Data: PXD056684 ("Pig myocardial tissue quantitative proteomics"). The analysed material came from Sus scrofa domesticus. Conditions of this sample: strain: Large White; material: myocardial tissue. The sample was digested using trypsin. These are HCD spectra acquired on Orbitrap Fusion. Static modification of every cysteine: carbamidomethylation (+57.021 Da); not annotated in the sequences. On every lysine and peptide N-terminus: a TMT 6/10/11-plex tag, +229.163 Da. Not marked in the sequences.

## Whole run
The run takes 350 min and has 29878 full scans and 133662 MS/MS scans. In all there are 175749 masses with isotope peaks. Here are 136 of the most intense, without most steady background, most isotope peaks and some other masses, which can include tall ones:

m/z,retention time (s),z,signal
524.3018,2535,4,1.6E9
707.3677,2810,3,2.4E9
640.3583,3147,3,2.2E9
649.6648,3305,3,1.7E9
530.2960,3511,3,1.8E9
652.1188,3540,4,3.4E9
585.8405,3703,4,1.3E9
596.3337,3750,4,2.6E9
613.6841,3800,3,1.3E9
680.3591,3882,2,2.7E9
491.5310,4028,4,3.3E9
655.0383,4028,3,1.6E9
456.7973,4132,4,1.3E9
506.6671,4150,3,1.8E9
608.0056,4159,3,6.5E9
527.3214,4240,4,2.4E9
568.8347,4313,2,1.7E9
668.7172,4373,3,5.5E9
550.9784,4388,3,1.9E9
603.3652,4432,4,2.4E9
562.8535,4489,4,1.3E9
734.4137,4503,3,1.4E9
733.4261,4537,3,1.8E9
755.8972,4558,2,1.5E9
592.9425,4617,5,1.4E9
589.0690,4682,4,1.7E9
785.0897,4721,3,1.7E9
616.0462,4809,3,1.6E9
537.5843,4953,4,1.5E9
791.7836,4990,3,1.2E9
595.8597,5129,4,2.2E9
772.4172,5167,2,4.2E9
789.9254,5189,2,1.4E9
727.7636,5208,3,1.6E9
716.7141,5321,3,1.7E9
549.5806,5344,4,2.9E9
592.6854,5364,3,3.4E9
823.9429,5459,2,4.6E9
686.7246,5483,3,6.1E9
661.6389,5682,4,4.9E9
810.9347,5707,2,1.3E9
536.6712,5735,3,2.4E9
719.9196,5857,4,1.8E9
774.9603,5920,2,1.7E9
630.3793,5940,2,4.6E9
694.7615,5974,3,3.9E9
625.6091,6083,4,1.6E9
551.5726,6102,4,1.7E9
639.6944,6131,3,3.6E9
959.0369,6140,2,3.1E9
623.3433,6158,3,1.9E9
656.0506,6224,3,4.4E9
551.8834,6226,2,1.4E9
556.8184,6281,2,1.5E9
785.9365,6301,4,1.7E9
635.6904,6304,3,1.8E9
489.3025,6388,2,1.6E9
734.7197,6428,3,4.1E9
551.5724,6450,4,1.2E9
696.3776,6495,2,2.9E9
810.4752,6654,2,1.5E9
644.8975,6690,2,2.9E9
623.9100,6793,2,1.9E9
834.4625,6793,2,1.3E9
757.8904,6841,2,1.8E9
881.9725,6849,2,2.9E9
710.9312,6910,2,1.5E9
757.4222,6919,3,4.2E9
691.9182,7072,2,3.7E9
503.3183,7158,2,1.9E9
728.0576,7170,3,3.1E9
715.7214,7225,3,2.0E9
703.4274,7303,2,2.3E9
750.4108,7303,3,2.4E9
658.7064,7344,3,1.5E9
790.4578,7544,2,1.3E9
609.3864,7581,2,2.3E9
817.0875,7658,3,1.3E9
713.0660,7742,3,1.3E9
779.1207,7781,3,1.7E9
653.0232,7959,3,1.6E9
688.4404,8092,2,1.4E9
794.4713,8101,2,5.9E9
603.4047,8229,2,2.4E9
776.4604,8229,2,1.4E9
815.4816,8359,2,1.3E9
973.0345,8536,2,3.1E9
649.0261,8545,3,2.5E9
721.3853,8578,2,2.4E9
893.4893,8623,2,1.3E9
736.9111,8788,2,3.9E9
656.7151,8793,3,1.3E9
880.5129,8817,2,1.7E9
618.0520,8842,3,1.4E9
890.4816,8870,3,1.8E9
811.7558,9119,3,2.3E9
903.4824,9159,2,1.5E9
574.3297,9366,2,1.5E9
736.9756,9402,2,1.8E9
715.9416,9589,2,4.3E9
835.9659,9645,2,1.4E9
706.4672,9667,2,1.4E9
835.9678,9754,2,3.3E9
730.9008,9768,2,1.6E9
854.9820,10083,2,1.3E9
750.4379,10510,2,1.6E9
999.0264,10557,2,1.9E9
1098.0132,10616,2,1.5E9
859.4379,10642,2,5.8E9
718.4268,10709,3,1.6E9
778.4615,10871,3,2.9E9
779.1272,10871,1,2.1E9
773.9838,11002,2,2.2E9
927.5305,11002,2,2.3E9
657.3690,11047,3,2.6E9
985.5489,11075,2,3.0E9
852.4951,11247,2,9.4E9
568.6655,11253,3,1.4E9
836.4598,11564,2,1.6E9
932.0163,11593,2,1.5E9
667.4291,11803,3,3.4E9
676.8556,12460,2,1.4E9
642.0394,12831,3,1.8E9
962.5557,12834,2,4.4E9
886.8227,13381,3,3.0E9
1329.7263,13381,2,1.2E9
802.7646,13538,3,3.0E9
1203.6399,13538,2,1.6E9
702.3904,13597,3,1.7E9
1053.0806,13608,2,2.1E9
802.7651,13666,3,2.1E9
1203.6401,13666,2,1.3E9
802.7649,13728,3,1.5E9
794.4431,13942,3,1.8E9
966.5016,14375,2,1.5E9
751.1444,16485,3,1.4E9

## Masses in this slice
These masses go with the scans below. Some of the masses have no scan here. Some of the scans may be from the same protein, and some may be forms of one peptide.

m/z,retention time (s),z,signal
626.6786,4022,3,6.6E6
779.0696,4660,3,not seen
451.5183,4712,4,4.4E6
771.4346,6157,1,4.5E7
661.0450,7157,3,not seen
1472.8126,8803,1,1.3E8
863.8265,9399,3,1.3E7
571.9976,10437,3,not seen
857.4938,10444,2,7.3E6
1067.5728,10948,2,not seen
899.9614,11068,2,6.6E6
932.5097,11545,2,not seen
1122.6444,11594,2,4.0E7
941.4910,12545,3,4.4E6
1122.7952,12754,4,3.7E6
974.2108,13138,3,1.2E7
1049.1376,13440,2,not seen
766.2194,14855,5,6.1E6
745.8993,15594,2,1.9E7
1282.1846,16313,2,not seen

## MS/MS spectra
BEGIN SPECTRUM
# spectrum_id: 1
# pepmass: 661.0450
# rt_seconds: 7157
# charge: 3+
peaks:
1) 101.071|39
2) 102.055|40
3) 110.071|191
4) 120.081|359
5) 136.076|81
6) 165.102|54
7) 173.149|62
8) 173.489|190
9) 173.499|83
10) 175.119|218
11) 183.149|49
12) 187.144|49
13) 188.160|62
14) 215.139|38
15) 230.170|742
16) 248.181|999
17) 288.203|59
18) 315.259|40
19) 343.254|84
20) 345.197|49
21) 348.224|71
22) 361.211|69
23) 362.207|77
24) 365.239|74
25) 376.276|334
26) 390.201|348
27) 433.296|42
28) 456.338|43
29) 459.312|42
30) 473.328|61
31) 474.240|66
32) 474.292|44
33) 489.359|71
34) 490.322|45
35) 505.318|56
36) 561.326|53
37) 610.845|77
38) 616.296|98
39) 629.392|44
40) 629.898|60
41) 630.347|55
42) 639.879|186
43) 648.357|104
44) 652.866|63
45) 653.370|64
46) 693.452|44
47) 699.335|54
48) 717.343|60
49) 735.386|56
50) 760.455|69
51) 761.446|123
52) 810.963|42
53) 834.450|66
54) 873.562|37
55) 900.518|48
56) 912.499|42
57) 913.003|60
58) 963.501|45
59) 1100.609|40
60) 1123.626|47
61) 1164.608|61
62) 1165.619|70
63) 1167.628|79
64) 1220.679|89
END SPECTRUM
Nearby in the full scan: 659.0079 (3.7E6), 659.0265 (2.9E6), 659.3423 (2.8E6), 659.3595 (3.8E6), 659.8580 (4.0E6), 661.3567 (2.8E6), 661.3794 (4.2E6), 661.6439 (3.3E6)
Fragment assignments: immonium E 102.06; immonium Y 136.08; y1 175.12; cleaved tag 230.17; y3 2+ 348.22; b1 361.21; b2 474.29; b3 561.33; y8 2+ 610.85; b4-H2O 630.35; b4 648.36; b5 761.45; y12 2+ 810.96; b8 1100.61; y7 1123.63; y8 1220.68
Potential peptides: {"MISSLPIEADKYR": 0.99}

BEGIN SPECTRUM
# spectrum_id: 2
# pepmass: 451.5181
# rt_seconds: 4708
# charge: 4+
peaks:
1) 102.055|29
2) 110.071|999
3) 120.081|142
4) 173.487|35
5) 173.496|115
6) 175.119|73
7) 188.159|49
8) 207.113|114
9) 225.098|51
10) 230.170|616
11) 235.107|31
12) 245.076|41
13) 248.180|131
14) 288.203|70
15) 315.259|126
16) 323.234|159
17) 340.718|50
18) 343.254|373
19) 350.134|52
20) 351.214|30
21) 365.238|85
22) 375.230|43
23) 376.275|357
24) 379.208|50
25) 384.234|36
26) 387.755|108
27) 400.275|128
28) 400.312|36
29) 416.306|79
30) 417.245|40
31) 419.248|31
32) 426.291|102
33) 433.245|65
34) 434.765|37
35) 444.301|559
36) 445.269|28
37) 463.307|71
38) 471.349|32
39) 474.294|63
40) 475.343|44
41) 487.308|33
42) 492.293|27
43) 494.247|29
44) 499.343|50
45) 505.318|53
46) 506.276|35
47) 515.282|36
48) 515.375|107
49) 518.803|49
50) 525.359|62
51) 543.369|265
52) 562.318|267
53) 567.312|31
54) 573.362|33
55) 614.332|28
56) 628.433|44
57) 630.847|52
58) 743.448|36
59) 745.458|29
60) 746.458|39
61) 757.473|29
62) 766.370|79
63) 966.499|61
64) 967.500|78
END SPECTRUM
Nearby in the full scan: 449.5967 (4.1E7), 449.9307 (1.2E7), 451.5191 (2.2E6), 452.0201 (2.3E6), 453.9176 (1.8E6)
Fragment assignments: immonium E 102.06; immonium H 110.07; immonium F 120.08; internal SF-CO 207.11; internal HS 225.10; cleaved tag 230.17; internal SF 235.11; internal DE 245.08; a1 315.26; y3 2+ 323.23; b4 2+ 340.72; b1 343.25; internal SFD 350.13; b5-H2O 2+ 375.23; y1 376.28; b5 2+ 384.23; y4 2+ 387.76; a2 416.31; b2-H2O 426.29; b2 444.30; y5 2+ 445.27; b7-H2O 2+ 506.28; b7 2+ 515.28; a3 515.38; y6 2+ 518.80; b3-H2O 525.36; b3 543.37; y7 2+ 562.32; y3-NH3 628.43; y8 2+ 630.85; y4-NH3 757.47
Potential peptides: {"LTVHSFDELRK": 0.99}

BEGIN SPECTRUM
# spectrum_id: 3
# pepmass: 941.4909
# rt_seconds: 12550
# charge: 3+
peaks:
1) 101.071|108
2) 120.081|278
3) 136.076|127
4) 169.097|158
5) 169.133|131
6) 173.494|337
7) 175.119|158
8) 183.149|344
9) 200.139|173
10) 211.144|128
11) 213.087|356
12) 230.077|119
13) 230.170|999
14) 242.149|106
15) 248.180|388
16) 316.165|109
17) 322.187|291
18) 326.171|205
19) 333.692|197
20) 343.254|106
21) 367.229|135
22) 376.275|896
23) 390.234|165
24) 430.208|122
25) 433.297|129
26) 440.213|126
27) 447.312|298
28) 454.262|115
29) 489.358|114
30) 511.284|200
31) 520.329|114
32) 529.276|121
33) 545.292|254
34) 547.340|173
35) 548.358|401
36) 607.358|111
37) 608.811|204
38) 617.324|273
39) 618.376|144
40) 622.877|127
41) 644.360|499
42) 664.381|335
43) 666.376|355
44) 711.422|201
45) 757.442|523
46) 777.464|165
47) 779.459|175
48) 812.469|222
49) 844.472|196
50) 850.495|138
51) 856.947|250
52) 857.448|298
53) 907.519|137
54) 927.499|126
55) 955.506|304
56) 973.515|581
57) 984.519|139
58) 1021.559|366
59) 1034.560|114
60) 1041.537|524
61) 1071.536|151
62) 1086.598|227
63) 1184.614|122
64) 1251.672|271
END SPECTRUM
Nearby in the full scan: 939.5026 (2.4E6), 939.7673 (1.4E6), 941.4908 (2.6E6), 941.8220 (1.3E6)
Fragment assignments: immonium Q 101.07; immonium Y 136.08; internal GGD 230.08; cleaved tag 230.17; y1 376.28; internal PIGGD 440.21; y2 447.31; b2 545.29; y3 548.36; b3 644.36; y4 711.42; b4 757.44; y5 812.47; b5 844.47; y6 927.50; b6-H2O 955.51; b6 973.52; y7 984.52; y8 1041.54; b7 1086.60; y10 1251.67
Potential peptides: {"WEVISELQNDQPIGGDTYTAK": 0.99}

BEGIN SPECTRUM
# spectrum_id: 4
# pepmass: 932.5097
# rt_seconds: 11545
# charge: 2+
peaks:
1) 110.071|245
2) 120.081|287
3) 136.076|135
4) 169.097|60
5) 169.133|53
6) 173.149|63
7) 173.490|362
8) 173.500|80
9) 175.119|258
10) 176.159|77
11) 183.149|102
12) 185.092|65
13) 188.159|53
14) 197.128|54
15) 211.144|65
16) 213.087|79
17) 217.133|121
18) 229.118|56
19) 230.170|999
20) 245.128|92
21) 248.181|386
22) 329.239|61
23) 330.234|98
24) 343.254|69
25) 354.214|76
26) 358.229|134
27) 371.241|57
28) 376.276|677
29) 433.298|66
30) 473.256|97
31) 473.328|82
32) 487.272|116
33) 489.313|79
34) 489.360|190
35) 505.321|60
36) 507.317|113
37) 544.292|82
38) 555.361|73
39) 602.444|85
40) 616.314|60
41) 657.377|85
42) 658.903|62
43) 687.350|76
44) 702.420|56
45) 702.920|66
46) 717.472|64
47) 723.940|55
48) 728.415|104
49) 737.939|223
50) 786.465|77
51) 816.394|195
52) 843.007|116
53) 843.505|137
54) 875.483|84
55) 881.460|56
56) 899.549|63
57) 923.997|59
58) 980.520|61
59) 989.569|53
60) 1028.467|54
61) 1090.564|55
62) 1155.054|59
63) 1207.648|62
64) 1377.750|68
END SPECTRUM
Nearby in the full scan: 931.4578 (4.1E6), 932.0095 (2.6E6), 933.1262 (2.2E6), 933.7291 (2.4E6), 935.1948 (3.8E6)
Fragment assignments: immonium F 120.08; y1 175.12; cleaved tag 230.17; a1 330.23; y3-NH3 354.21; b1 358.23; y3 371.24; b2 487.27; b3 544.29; y5 555.36; b4 657.38; b5 728.42; b6 875.48; p-NH3 2+ 924.00; y11 1207.65; y13 1377.75
Potential peptides: {"QEGLAFFGTELAPVR": 0.99}

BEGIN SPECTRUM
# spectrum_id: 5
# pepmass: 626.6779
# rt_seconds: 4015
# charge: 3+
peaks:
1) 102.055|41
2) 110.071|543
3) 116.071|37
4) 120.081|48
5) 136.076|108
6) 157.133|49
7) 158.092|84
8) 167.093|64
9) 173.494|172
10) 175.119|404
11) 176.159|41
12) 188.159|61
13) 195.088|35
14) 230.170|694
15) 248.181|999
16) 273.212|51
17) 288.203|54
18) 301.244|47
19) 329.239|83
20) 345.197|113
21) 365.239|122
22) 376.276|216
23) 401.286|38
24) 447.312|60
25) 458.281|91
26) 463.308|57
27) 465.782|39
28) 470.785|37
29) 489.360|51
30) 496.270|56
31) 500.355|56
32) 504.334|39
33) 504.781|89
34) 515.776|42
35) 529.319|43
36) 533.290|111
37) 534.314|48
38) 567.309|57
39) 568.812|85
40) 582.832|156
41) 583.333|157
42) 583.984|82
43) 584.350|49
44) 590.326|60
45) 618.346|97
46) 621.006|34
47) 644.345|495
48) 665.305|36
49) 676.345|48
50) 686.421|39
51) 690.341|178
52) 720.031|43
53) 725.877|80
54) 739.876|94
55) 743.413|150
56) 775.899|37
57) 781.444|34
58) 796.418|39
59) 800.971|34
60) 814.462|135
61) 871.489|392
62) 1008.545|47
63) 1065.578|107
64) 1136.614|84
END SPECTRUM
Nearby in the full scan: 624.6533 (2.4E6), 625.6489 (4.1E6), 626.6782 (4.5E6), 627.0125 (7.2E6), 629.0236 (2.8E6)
Fragment assignments: immonium F 120.08; y1-NH3 158.09; y1 175.12; cleaved tag 230.17; y2 288.20; y9-NH3 2+ 496.27; y9 2+ 504.78; y10 2+ 533.29; p-NH3 3+ 621.01; y14 2+ 739.88; y15 2+ 796.42; y9 1008.55; y10 1065.58
Potential peptides: {"GLCVPGGGFSRVSSIR": 0.55}

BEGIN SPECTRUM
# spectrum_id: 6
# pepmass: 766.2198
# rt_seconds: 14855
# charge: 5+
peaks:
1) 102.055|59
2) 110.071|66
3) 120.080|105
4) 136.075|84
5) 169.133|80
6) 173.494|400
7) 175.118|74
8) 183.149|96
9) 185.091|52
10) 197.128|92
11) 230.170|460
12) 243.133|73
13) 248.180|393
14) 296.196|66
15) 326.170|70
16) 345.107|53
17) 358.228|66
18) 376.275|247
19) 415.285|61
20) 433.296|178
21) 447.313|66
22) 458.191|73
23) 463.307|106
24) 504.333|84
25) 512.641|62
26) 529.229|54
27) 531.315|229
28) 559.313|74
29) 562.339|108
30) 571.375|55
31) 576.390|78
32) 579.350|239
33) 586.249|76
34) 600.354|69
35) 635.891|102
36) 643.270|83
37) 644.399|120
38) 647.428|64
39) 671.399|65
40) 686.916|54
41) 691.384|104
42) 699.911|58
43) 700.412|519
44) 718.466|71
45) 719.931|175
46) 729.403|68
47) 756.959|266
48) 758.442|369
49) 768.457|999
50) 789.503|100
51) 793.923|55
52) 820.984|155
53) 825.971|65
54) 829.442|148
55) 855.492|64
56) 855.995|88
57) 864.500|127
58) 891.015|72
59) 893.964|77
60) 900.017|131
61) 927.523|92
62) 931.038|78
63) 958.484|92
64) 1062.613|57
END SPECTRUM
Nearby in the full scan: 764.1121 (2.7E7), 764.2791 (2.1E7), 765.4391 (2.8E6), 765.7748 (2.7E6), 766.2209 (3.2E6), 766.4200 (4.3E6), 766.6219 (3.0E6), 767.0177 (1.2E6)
Fragment assignments: none made
Potential peptides: unknown

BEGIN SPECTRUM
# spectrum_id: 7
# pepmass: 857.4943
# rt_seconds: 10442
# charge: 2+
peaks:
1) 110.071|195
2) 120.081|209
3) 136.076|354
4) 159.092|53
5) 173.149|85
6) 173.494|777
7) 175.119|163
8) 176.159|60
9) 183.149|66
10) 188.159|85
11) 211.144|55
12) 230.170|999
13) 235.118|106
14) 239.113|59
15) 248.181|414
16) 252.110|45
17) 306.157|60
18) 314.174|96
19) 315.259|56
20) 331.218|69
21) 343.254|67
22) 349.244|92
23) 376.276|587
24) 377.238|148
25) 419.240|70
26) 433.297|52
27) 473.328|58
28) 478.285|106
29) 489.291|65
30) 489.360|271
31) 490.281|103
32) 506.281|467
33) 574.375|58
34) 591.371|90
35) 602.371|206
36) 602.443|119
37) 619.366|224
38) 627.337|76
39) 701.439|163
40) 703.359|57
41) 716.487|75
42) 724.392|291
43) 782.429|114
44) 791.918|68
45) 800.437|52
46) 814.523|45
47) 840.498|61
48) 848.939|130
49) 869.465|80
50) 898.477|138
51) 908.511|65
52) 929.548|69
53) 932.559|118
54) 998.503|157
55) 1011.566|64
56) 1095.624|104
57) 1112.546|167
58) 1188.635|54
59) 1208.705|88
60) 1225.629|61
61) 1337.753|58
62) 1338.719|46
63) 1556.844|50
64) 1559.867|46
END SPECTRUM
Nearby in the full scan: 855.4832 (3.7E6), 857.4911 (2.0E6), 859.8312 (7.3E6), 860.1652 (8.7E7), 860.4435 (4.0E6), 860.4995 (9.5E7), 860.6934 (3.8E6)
Fragment assignments: immonium F 120.08; immonium Y 136.08; cleaved tag 230.17; a1 349.24; y1 376.28; b1 377.24; a2 478.29; y2 489.36; b2 506.28; a3 591.37; y3 602.44; b3 619.37; y4 716.49; b4 782.43; b5 869.47; y6 932.56; b6 998.50; y7 1095.62; b7 1112.55; y8 1208.71; b8 1225.63; y9 1337.75; b9 1338.72
Potential peptides: {"FEIYSENILK": 0.99}

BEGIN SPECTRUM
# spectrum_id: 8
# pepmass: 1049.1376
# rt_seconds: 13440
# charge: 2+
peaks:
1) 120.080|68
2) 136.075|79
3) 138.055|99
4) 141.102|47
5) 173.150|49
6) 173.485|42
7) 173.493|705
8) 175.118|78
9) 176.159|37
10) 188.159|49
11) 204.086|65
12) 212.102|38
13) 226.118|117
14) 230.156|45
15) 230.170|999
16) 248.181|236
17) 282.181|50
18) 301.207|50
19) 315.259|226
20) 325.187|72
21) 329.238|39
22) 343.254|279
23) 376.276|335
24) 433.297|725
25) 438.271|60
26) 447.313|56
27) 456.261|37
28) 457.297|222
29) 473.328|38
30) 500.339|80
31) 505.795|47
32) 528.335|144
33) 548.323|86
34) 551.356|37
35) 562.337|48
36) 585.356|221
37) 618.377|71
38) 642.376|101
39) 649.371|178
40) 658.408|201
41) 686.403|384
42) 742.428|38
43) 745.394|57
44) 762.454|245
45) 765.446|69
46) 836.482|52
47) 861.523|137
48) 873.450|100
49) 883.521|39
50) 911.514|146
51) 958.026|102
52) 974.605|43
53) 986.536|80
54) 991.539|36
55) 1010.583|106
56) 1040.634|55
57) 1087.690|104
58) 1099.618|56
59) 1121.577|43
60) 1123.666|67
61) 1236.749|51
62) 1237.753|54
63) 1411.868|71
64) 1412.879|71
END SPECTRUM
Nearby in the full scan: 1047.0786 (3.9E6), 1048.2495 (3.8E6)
Fragment assignments: internal PQ 226.12; cleaved tag 230.17; a1 315.26; internal PQV 325.19; b1 343.25; y1 376.28; y2 433.30; internal PQVL 438.27; b2 457.30; a3 500.34; b3 528.34; y3 548.32; internal PQVLL 551.36; b4 585.36; y4 649.37; a5 658.41; b5 686.40; y5 762.45; b6-H2O 765.45; y6 861.52; a7 883.52; b7 911.51; y7 974.61; b8 1010.58; y8 1087.69; b9 1123.67; b10 1236.75; b10 isotope 1237.75; y11 1411.87; y11 isotope 1412.88
Potential peptides: {"INAGTPQVLLVLTDGK": 0.99}

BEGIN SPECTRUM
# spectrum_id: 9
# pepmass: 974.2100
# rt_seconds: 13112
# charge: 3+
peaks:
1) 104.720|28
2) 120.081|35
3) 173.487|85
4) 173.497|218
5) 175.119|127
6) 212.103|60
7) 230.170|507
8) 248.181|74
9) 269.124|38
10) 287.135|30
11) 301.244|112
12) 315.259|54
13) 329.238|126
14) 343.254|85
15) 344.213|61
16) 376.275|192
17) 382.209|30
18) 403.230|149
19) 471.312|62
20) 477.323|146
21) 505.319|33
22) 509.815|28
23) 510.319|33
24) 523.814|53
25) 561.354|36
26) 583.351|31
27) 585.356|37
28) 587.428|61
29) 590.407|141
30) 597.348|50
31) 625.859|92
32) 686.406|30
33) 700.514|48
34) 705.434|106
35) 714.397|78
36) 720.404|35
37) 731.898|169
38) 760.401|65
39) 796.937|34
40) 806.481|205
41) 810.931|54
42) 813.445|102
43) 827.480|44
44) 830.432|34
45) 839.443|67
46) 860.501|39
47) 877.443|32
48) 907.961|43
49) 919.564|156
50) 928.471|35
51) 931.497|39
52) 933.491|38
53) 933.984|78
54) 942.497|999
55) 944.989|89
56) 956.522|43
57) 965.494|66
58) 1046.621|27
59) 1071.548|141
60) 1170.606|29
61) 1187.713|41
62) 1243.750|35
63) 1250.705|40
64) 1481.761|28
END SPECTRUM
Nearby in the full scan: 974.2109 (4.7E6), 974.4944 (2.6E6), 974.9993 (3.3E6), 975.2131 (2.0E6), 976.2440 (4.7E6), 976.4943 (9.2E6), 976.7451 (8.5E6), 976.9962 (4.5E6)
Fragment assignments: immonium F 120.08; cleaved tag 230.17; internal GPN 269.12; y4-H2O 2+ 344.21; y1 376.28; internal GPNI 382.21; y2 477.32; b4 2+ 523.81; b1 587.43; y3 590.41; b5 2+ 597.35; b6 2+ 625.86; b2 700.51; y4 705.43; b8 2+ 731.90; y5 806.48; b10 2+ 810.93; b11-H2O 2+ 830.43; b11 2+ 839.44; y6 919.56; b13 2+ 944.99; b4 1046.62; y9 1243.75; b6 1250.71
Potential peptides: {"KIWCFGPDGTGPNILTDITK": 0.99}
Likely interfering peptide: LQNEIEDLM[Oxidation]VDVER/2 at m/z 974.50, with y1 175.12; y3 403.23; b2 471.31; b3 585.36; b4 714.40; b5 827.48; y7 877.44; b6 956.52; b7 1071.55

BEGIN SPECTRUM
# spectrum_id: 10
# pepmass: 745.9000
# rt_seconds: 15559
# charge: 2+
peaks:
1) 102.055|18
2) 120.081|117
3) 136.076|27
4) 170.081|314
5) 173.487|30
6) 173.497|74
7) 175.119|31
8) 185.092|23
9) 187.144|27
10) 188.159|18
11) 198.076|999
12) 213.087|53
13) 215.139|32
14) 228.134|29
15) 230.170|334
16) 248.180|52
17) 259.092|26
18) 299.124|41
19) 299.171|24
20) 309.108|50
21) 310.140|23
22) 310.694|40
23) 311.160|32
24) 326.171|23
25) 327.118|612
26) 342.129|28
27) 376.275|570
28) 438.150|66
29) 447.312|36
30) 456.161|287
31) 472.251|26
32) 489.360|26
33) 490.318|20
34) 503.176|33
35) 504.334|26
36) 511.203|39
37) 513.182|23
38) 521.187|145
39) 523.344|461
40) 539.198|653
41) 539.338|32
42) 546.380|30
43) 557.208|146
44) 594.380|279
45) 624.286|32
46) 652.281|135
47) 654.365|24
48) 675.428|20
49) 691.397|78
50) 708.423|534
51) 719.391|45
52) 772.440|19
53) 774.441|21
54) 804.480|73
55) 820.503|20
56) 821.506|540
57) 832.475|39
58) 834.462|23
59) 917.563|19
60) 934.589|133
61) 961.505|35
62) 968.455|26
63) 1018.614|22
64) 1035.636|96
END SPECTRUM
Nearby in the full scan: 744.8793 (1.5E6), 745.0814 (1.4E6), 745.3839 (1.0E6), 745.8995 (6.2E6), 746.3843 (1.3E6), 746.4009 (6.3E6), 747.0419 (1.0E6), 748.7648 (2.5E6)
Fragment assignments: none made
Potential peptides: none found

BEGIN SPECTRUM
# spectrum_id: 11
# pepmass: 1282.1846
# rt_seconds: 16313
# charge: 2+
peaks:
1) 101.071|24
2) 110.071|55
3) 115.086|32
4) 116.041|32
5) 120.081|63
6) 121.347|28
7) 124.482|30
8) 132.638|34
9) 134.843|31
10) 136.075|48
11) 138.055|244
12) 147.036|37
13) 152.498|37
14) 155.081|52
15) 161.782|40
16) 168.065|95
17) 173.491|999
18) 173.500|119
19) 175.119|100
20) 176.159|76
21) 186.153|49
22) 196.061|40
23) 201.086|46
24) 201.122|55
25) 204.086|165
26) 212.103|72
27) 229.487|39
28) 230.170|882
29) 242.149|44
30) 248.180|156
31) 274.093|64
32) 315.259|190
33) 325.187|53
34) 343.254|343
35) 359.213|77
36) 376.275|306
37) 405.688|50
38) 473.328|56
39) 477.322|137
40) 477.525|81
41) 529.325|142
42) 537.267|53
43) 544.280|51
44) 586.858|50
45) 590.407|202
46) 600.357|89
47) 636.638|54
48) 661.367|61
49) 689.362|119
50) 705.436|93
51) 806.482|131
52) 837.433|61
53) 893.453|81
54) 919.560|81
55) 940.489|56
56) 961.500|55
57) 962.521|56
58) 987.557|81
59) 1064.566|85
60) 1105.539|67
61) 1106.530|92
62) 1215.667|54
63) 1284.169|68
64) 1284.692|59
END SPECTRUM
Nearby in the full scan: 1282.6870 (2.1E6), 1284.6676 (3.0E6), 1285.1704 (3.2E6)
Against scan 9, this peptide measures about 357.25 Da lighter. The peaks in common include that scan's y1, y2, y3, y4, y5 and y6. Moved by the same mass: that scan's b2 to 343.25 (b1 here), b4 to 689.36 (b3 here), b6 to 893.45 (b5 here).
Fragment assignments: immonium F 120.08; cleaved tag 230.17; a1 315.26; internal PNI 325.19; b1 343.25; y1 376.28; y2 477.32; y3 590.41; a3 661.37; b3 689.36; y4 705.44; y5 806.48; b5 893.45; y6 919.56; b7 1105.54
Potential peptides: {"IWCFGPDGTGPNILTDITK": 0.99}

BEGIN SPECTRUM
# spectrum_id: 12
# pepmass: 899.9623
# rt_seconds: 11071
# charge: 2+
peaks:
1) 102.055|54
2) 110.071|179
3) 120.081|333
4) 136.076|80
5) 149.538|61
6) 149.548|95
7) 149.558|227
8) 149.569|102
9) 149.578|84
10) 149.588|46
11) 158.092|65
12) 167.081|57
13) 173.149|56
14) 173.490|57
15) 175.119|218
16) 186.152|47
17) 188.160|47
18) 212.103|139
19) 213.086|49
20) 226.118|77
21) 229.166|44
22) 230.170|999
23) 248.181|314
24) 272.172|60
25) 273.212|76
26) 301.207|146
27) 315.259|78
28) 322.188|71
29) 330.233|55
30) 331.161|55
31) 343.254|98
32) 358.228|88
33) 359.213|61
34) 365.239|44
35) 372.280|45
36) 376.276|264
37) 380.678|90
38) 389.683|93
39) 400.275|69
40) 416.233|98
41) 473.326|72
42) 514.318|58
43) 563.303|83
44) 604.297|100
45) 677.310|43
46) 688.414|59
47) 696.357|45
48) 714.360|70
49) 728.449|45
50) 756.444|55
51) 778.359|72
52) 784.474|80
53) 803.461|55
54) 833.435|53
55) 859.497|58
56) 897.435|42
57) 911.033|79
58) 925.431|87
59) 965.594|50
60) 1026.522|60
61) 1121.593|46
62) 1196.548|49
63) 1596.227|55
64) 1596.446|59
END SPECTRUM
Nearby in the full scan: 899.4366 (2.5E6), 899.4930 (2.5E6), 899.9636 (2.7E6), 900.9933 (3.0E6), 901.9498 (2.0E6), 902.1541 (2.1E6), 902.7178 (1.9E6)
Fragment assignments: none made
Potential peptides: no reliable match

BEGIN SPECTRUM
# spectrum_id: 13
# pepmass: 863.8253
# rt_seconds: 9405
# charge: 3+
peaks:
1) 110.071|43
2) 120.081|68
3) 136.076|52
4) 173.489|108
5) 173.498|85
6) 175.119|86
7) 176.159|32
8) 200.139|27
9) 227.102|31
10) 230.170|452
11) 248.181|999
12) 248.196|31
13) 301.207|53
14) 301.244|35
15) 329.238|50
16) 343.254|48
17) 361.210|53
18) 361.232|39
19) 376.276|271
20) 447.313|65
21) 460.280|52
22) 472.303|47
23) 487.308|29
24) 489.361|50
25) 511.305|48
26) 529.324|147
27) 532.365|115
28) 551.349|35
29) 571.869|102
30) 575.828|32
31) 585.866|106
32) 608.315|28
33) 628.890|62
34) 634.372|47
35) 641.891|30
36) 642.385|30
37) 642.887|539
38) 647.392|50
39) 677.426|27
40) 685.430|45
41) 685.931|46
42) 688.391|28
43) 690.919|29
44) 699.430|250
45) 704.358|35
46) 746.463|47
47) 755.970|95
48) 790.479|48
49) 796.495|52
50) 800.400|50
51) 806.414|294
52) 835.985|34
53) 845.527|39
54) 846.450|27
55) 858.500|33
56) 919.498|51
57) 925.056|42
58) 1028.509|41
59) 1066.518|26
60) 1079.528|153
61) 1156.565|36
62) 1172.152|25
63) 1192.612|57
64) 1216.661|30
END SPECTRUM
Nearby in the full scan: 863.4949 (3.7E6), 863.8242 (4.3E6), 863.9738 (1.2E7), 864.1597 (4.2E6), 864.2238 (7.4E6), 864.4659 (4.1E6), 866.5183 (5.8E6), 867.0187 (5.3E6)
Fragment assignments: immonium F 120.08; y1 175.12; cleaved tag 230.17; a1 301.24; b1 329.24; b4 2+ 472.30; b5 2+ 529.32; b6 2+ 585.87; y5 608.32; b7-NH3 2+ 634.37; b7 2+ 642.89; b8-NH3 2+ 690.92; b8 2+ 699.43; b9 2+ 755.97; y7 806.41; b10 2+ 835.99; y8 919.50; y9 1079.53; y10 1192.61
Potential peptides: {"VKQENLNLICIPTSFQAR": 0.99}

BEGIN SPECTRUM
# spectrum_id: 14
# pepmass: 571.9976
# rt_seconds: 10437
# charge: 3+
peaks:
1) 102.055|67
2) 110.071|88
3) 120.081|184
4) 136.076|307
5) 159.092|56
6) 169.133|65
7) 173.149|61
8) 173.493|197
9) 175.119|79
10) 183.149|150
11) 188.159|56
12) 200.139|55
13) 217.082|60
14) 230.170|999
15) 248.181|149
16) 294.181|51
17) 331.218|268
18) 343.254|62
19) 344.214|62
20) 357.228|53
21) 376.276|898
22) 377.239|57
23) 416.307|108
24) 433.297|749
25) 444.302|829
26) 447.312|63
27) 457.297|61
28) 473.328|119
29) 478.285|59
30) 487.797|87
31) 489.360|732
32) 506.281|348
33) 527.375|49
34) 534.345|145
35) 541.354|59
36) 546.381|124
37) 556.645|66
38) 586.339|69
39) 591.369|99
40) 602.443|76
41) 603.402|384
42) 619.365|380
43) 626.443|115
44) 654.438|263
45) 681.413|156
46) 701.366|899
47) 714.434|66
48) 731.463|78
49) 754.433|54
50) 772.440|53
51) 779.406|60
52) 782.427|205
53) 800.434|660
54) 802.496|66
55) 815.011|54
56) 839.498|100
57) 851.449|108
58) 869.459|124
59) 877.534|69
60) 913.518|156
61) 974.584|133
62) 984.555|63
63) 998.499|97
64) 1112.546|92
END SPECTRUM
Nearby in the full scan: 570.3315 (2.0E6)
The same neutral mass as scan 7, in a different charge state and at about the same time. Shared peaks include scan 7's b3, b4, b5, b6, b7, y1, y2 and y3.
Fragment assignments: immonium E 102.06; immonium F 120.08; immonium Y 136.08; cleaved tag 230.17; y1 376.28; b1 377.24; a2 478.29; y2 489.36; b2 506.28; a3 591.37; y3 602.44; b3 619.37; a4 754.43; b4 782.43; b5-H2O 851.45; b5 869.46; b6 998.50; b7 1112.55
Potential peptides: {"FEIYSENILK": 0.99}
Likely interfering peptide: NIEDVIAQGIGK/3 at m/z 572.34, with y2 433.30; b2 457.30; y3 546.38; b3 586.34; y4 603.40; b4 701.37; y5 731.46; b5 800.43; y6 802.50; b6 913.52; b7 984.56

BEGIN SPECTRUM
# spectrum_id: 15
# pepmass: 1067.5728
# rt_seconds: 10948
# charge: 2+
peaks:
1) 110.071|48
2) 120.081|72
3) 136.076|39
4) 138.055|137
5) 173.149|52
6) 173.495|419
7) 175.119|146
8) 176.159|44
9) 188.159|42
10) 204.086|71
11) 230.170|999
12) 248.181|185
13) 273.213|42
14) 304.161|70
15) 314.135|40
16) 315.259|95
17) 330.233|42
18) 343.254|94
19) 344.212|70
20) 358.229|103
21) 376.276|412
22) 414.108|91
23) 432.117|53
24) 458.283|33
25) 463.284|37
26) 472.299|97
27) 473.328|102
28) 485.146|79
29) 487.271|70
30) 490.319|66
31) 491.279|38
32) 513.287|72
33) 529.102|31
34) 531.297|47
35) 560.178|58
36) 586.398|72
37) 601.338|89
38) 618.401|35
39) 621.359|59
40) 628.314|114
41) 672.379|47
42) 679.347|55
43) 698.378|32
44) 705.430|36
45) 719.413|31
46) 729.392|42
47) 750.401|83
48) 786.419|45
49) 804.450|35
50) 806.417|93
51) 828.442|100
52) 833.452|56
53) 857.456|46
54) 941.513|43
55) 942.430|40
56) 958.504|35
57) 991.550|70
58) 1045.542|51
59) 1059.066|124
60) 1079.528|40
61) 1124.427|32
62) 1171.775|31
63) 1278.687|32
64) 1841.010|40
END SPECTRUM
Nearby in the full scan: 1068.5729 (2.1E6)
Fragment assignments: immonium F 120.08; y1 175.12; cleaved tag 230.17; a1 330.23; b1 358.23; b2 487.27; y7 806.42; b5 828.44; y9 1079.53
Potential peptides: {"QENLNLICIPTSFQAR picked at isotope +1": 0.80}

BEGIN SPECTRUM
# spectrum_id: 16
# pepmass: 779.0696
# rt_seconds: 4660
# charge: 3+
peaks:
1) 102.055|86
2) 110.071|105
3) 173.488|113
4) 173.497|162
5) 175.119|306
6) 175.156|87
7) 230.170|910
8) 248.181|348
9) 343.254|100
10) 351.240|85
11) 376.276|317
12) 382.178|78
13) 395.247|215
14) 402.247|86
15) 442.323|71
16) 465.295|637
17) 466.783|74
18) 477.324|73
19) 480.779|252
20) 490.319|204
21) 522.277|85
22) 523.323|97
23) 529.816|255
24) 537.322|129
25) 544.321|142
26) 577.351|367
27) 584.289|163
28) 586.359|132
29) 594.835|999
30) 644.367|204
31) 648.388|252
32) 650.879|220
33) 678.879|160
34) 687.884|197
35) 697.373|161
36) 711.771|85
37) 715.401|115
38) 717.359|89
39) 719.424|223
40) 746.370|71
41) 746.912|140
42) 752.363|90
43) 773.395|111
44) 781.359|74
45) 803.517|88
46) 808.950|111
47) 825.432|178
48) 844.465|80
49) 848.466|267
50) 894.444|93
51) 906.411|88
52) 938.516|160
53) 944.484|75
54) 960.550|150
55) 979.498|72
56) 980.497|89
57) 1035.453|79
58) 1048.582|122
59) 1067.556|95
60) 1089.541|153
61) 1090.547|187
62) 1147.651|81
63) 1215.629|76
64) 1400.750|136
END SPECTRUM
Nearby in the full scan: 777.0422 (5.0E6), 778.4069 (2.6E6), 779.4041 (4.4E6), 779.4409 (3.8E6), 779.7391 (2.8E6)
Fragment assignments: immonium E 102.06; y1 175.12; cleaved tag 230.17; b2 2+ 351.24; y3 402.25; b4 2+ 465.30; b5 2+ 529.82; b6-H2O 2+ 577.35; b6 2+ 586.36; b7 2+ 650.88; b8 2+ 715.40; p-NH3 3+ 773.40; b11-NH3 2+ 894.44; y7 906.41; y8 1035.45
Potential peptides: {"NKIDELEEQCSEINR": 0.99}

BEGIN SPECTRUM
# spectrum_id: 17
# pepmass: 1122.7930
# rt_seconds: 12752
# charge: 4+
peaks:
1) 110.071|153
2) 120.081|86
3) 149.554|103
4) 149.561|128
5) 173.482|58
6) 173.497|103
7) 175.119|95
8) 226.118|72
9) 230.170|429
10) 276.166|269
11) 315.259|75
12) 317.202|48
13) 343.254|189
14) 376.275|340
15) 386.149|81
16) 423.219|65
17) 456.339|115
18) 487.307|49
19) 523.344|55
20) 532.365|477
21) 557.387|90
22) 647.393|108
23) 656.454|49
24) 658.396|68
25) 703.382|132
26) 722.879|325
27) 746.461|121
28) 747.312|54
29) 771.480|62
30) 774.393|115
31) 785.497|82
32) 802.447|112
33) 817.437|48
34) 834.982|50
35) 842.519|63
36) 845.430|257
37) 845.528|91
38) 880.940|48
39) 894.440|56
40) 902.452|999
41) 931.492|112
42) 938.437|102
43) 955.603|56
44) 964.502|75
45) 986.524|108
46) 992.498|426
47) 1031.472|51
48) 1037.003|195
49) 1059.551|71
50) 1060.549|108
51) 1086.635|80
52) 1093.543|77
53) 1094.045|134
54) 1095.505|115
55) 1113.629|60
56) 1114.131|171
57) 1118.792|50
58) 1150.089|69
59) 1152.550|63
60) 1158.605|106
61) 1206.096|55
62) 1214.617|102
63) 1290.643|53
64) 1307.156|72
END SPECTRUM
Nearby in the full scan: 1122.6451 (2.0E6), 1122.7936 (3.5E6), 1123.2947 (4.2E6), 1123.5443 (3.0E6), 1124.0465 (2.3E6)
Fragment assignments: immonium H 110.07; immonium F 120.08; y1 175.12; internal PQ 226.12; cleaved tag 230.17; y2 276.17; b1 317.20; internal PQC 386.15; y13 2+ 722.88; internal PQCVFD 747.31; b6 774.39; y7 802.45; a7 817.44; b7 845.43; y16 2+ 902.45; b15 2+ 938.44; a8 964.50; y9 986.52; b8 992.50; b16 2+ 1031.47; y19 2+ 1037.00; y20 2+ 1093.54; y20 2+ isotope 1094.05; b17 2+ 1095.51; y21 2+ 1150.09; y23 2+ 1307.16
Potential peptides: {"SNTGGQAFPQCVFDHWQILPGDPFDNTSRPSQVVAETR": 0.90}
Likely interfering peptide: ILTVEGLTEGSTYEFK/2 at m/z 1123.12, with y1 376.28; b2 456.34; y2 523.34; b3 557.39; b4 656.45; b5 785.50; b6 842.52; b7 955.60; y7 1060.55; y9 1290.64

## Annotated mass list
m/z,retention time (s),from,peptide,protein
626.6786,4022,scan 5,GLCVPGGGFSRVSSIR (uncertain),"IF rod domain-containing protein (A0A8D0Z4F8), if the peptide is right"
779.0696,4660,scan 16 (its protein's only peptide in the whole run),NKIDELEEQCSEINR,HOMER2 (rests on one peptide)
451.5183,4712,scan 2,LTVHSFDELRK,COL6A6
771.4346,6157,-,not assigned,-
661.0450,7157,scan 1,MISSLPIEADKYR,COL6A6
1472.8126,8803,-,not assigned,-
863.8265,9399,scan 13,VKQENLNLICIPTSFQAR,RPIA
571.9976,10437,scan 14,FEIYSENILK,COL6A6
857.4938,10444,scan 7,FEIYSENILK,COL6A6
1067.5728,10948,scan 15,QENLNLICIPTSFQAR picked at isotope +1 (uncertain),"RPIA, if the peptide is right"
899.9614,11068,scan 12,not assigned,-
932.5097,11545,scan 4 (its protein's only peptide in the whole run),QEGLAFFGTELAPVR,PBXIP1 (rests on one peptide)
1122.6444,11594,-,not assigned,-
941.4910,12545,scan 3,WEVISELQNDQPIGGDTYTAK,COL6A6
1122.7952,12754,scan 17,SNTGGQAFPQCVFDHWQILPGDPFDNTSRPSQVVAETR,Elongation factor 2 (A0A287AWI9)
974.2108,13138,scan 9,KIWCFGPDGTGPNILTDITK,Elongation factor 2 (A0A287AWI9)
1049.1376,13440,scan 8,INAGTPQVLLVLTDGK,COL6A6
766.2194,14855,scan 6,not assigned,-
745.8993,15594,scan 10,not assigned,-
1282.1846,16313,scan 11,IWCFGPDGTGPNILTDITK,Elongation factor 2 (A0A287AWI9)

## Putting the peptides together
- Scans 1, 2, 3, 7, 8 and 14: 5 peptides of Collagen type VI alpha 6 chain (COL6A6, A0A4X1UYQ5). These scans cover residues 54-66, 868-888, 1096-1111, 1154-1164 and 1252-1261 of its 2268 residues.
- Scans 9, 11 and 17: 3 peptides of Elongation factor 2 (A0A287AWI9). These scans cover residues 648-667 and 802-839 of its 858 residues.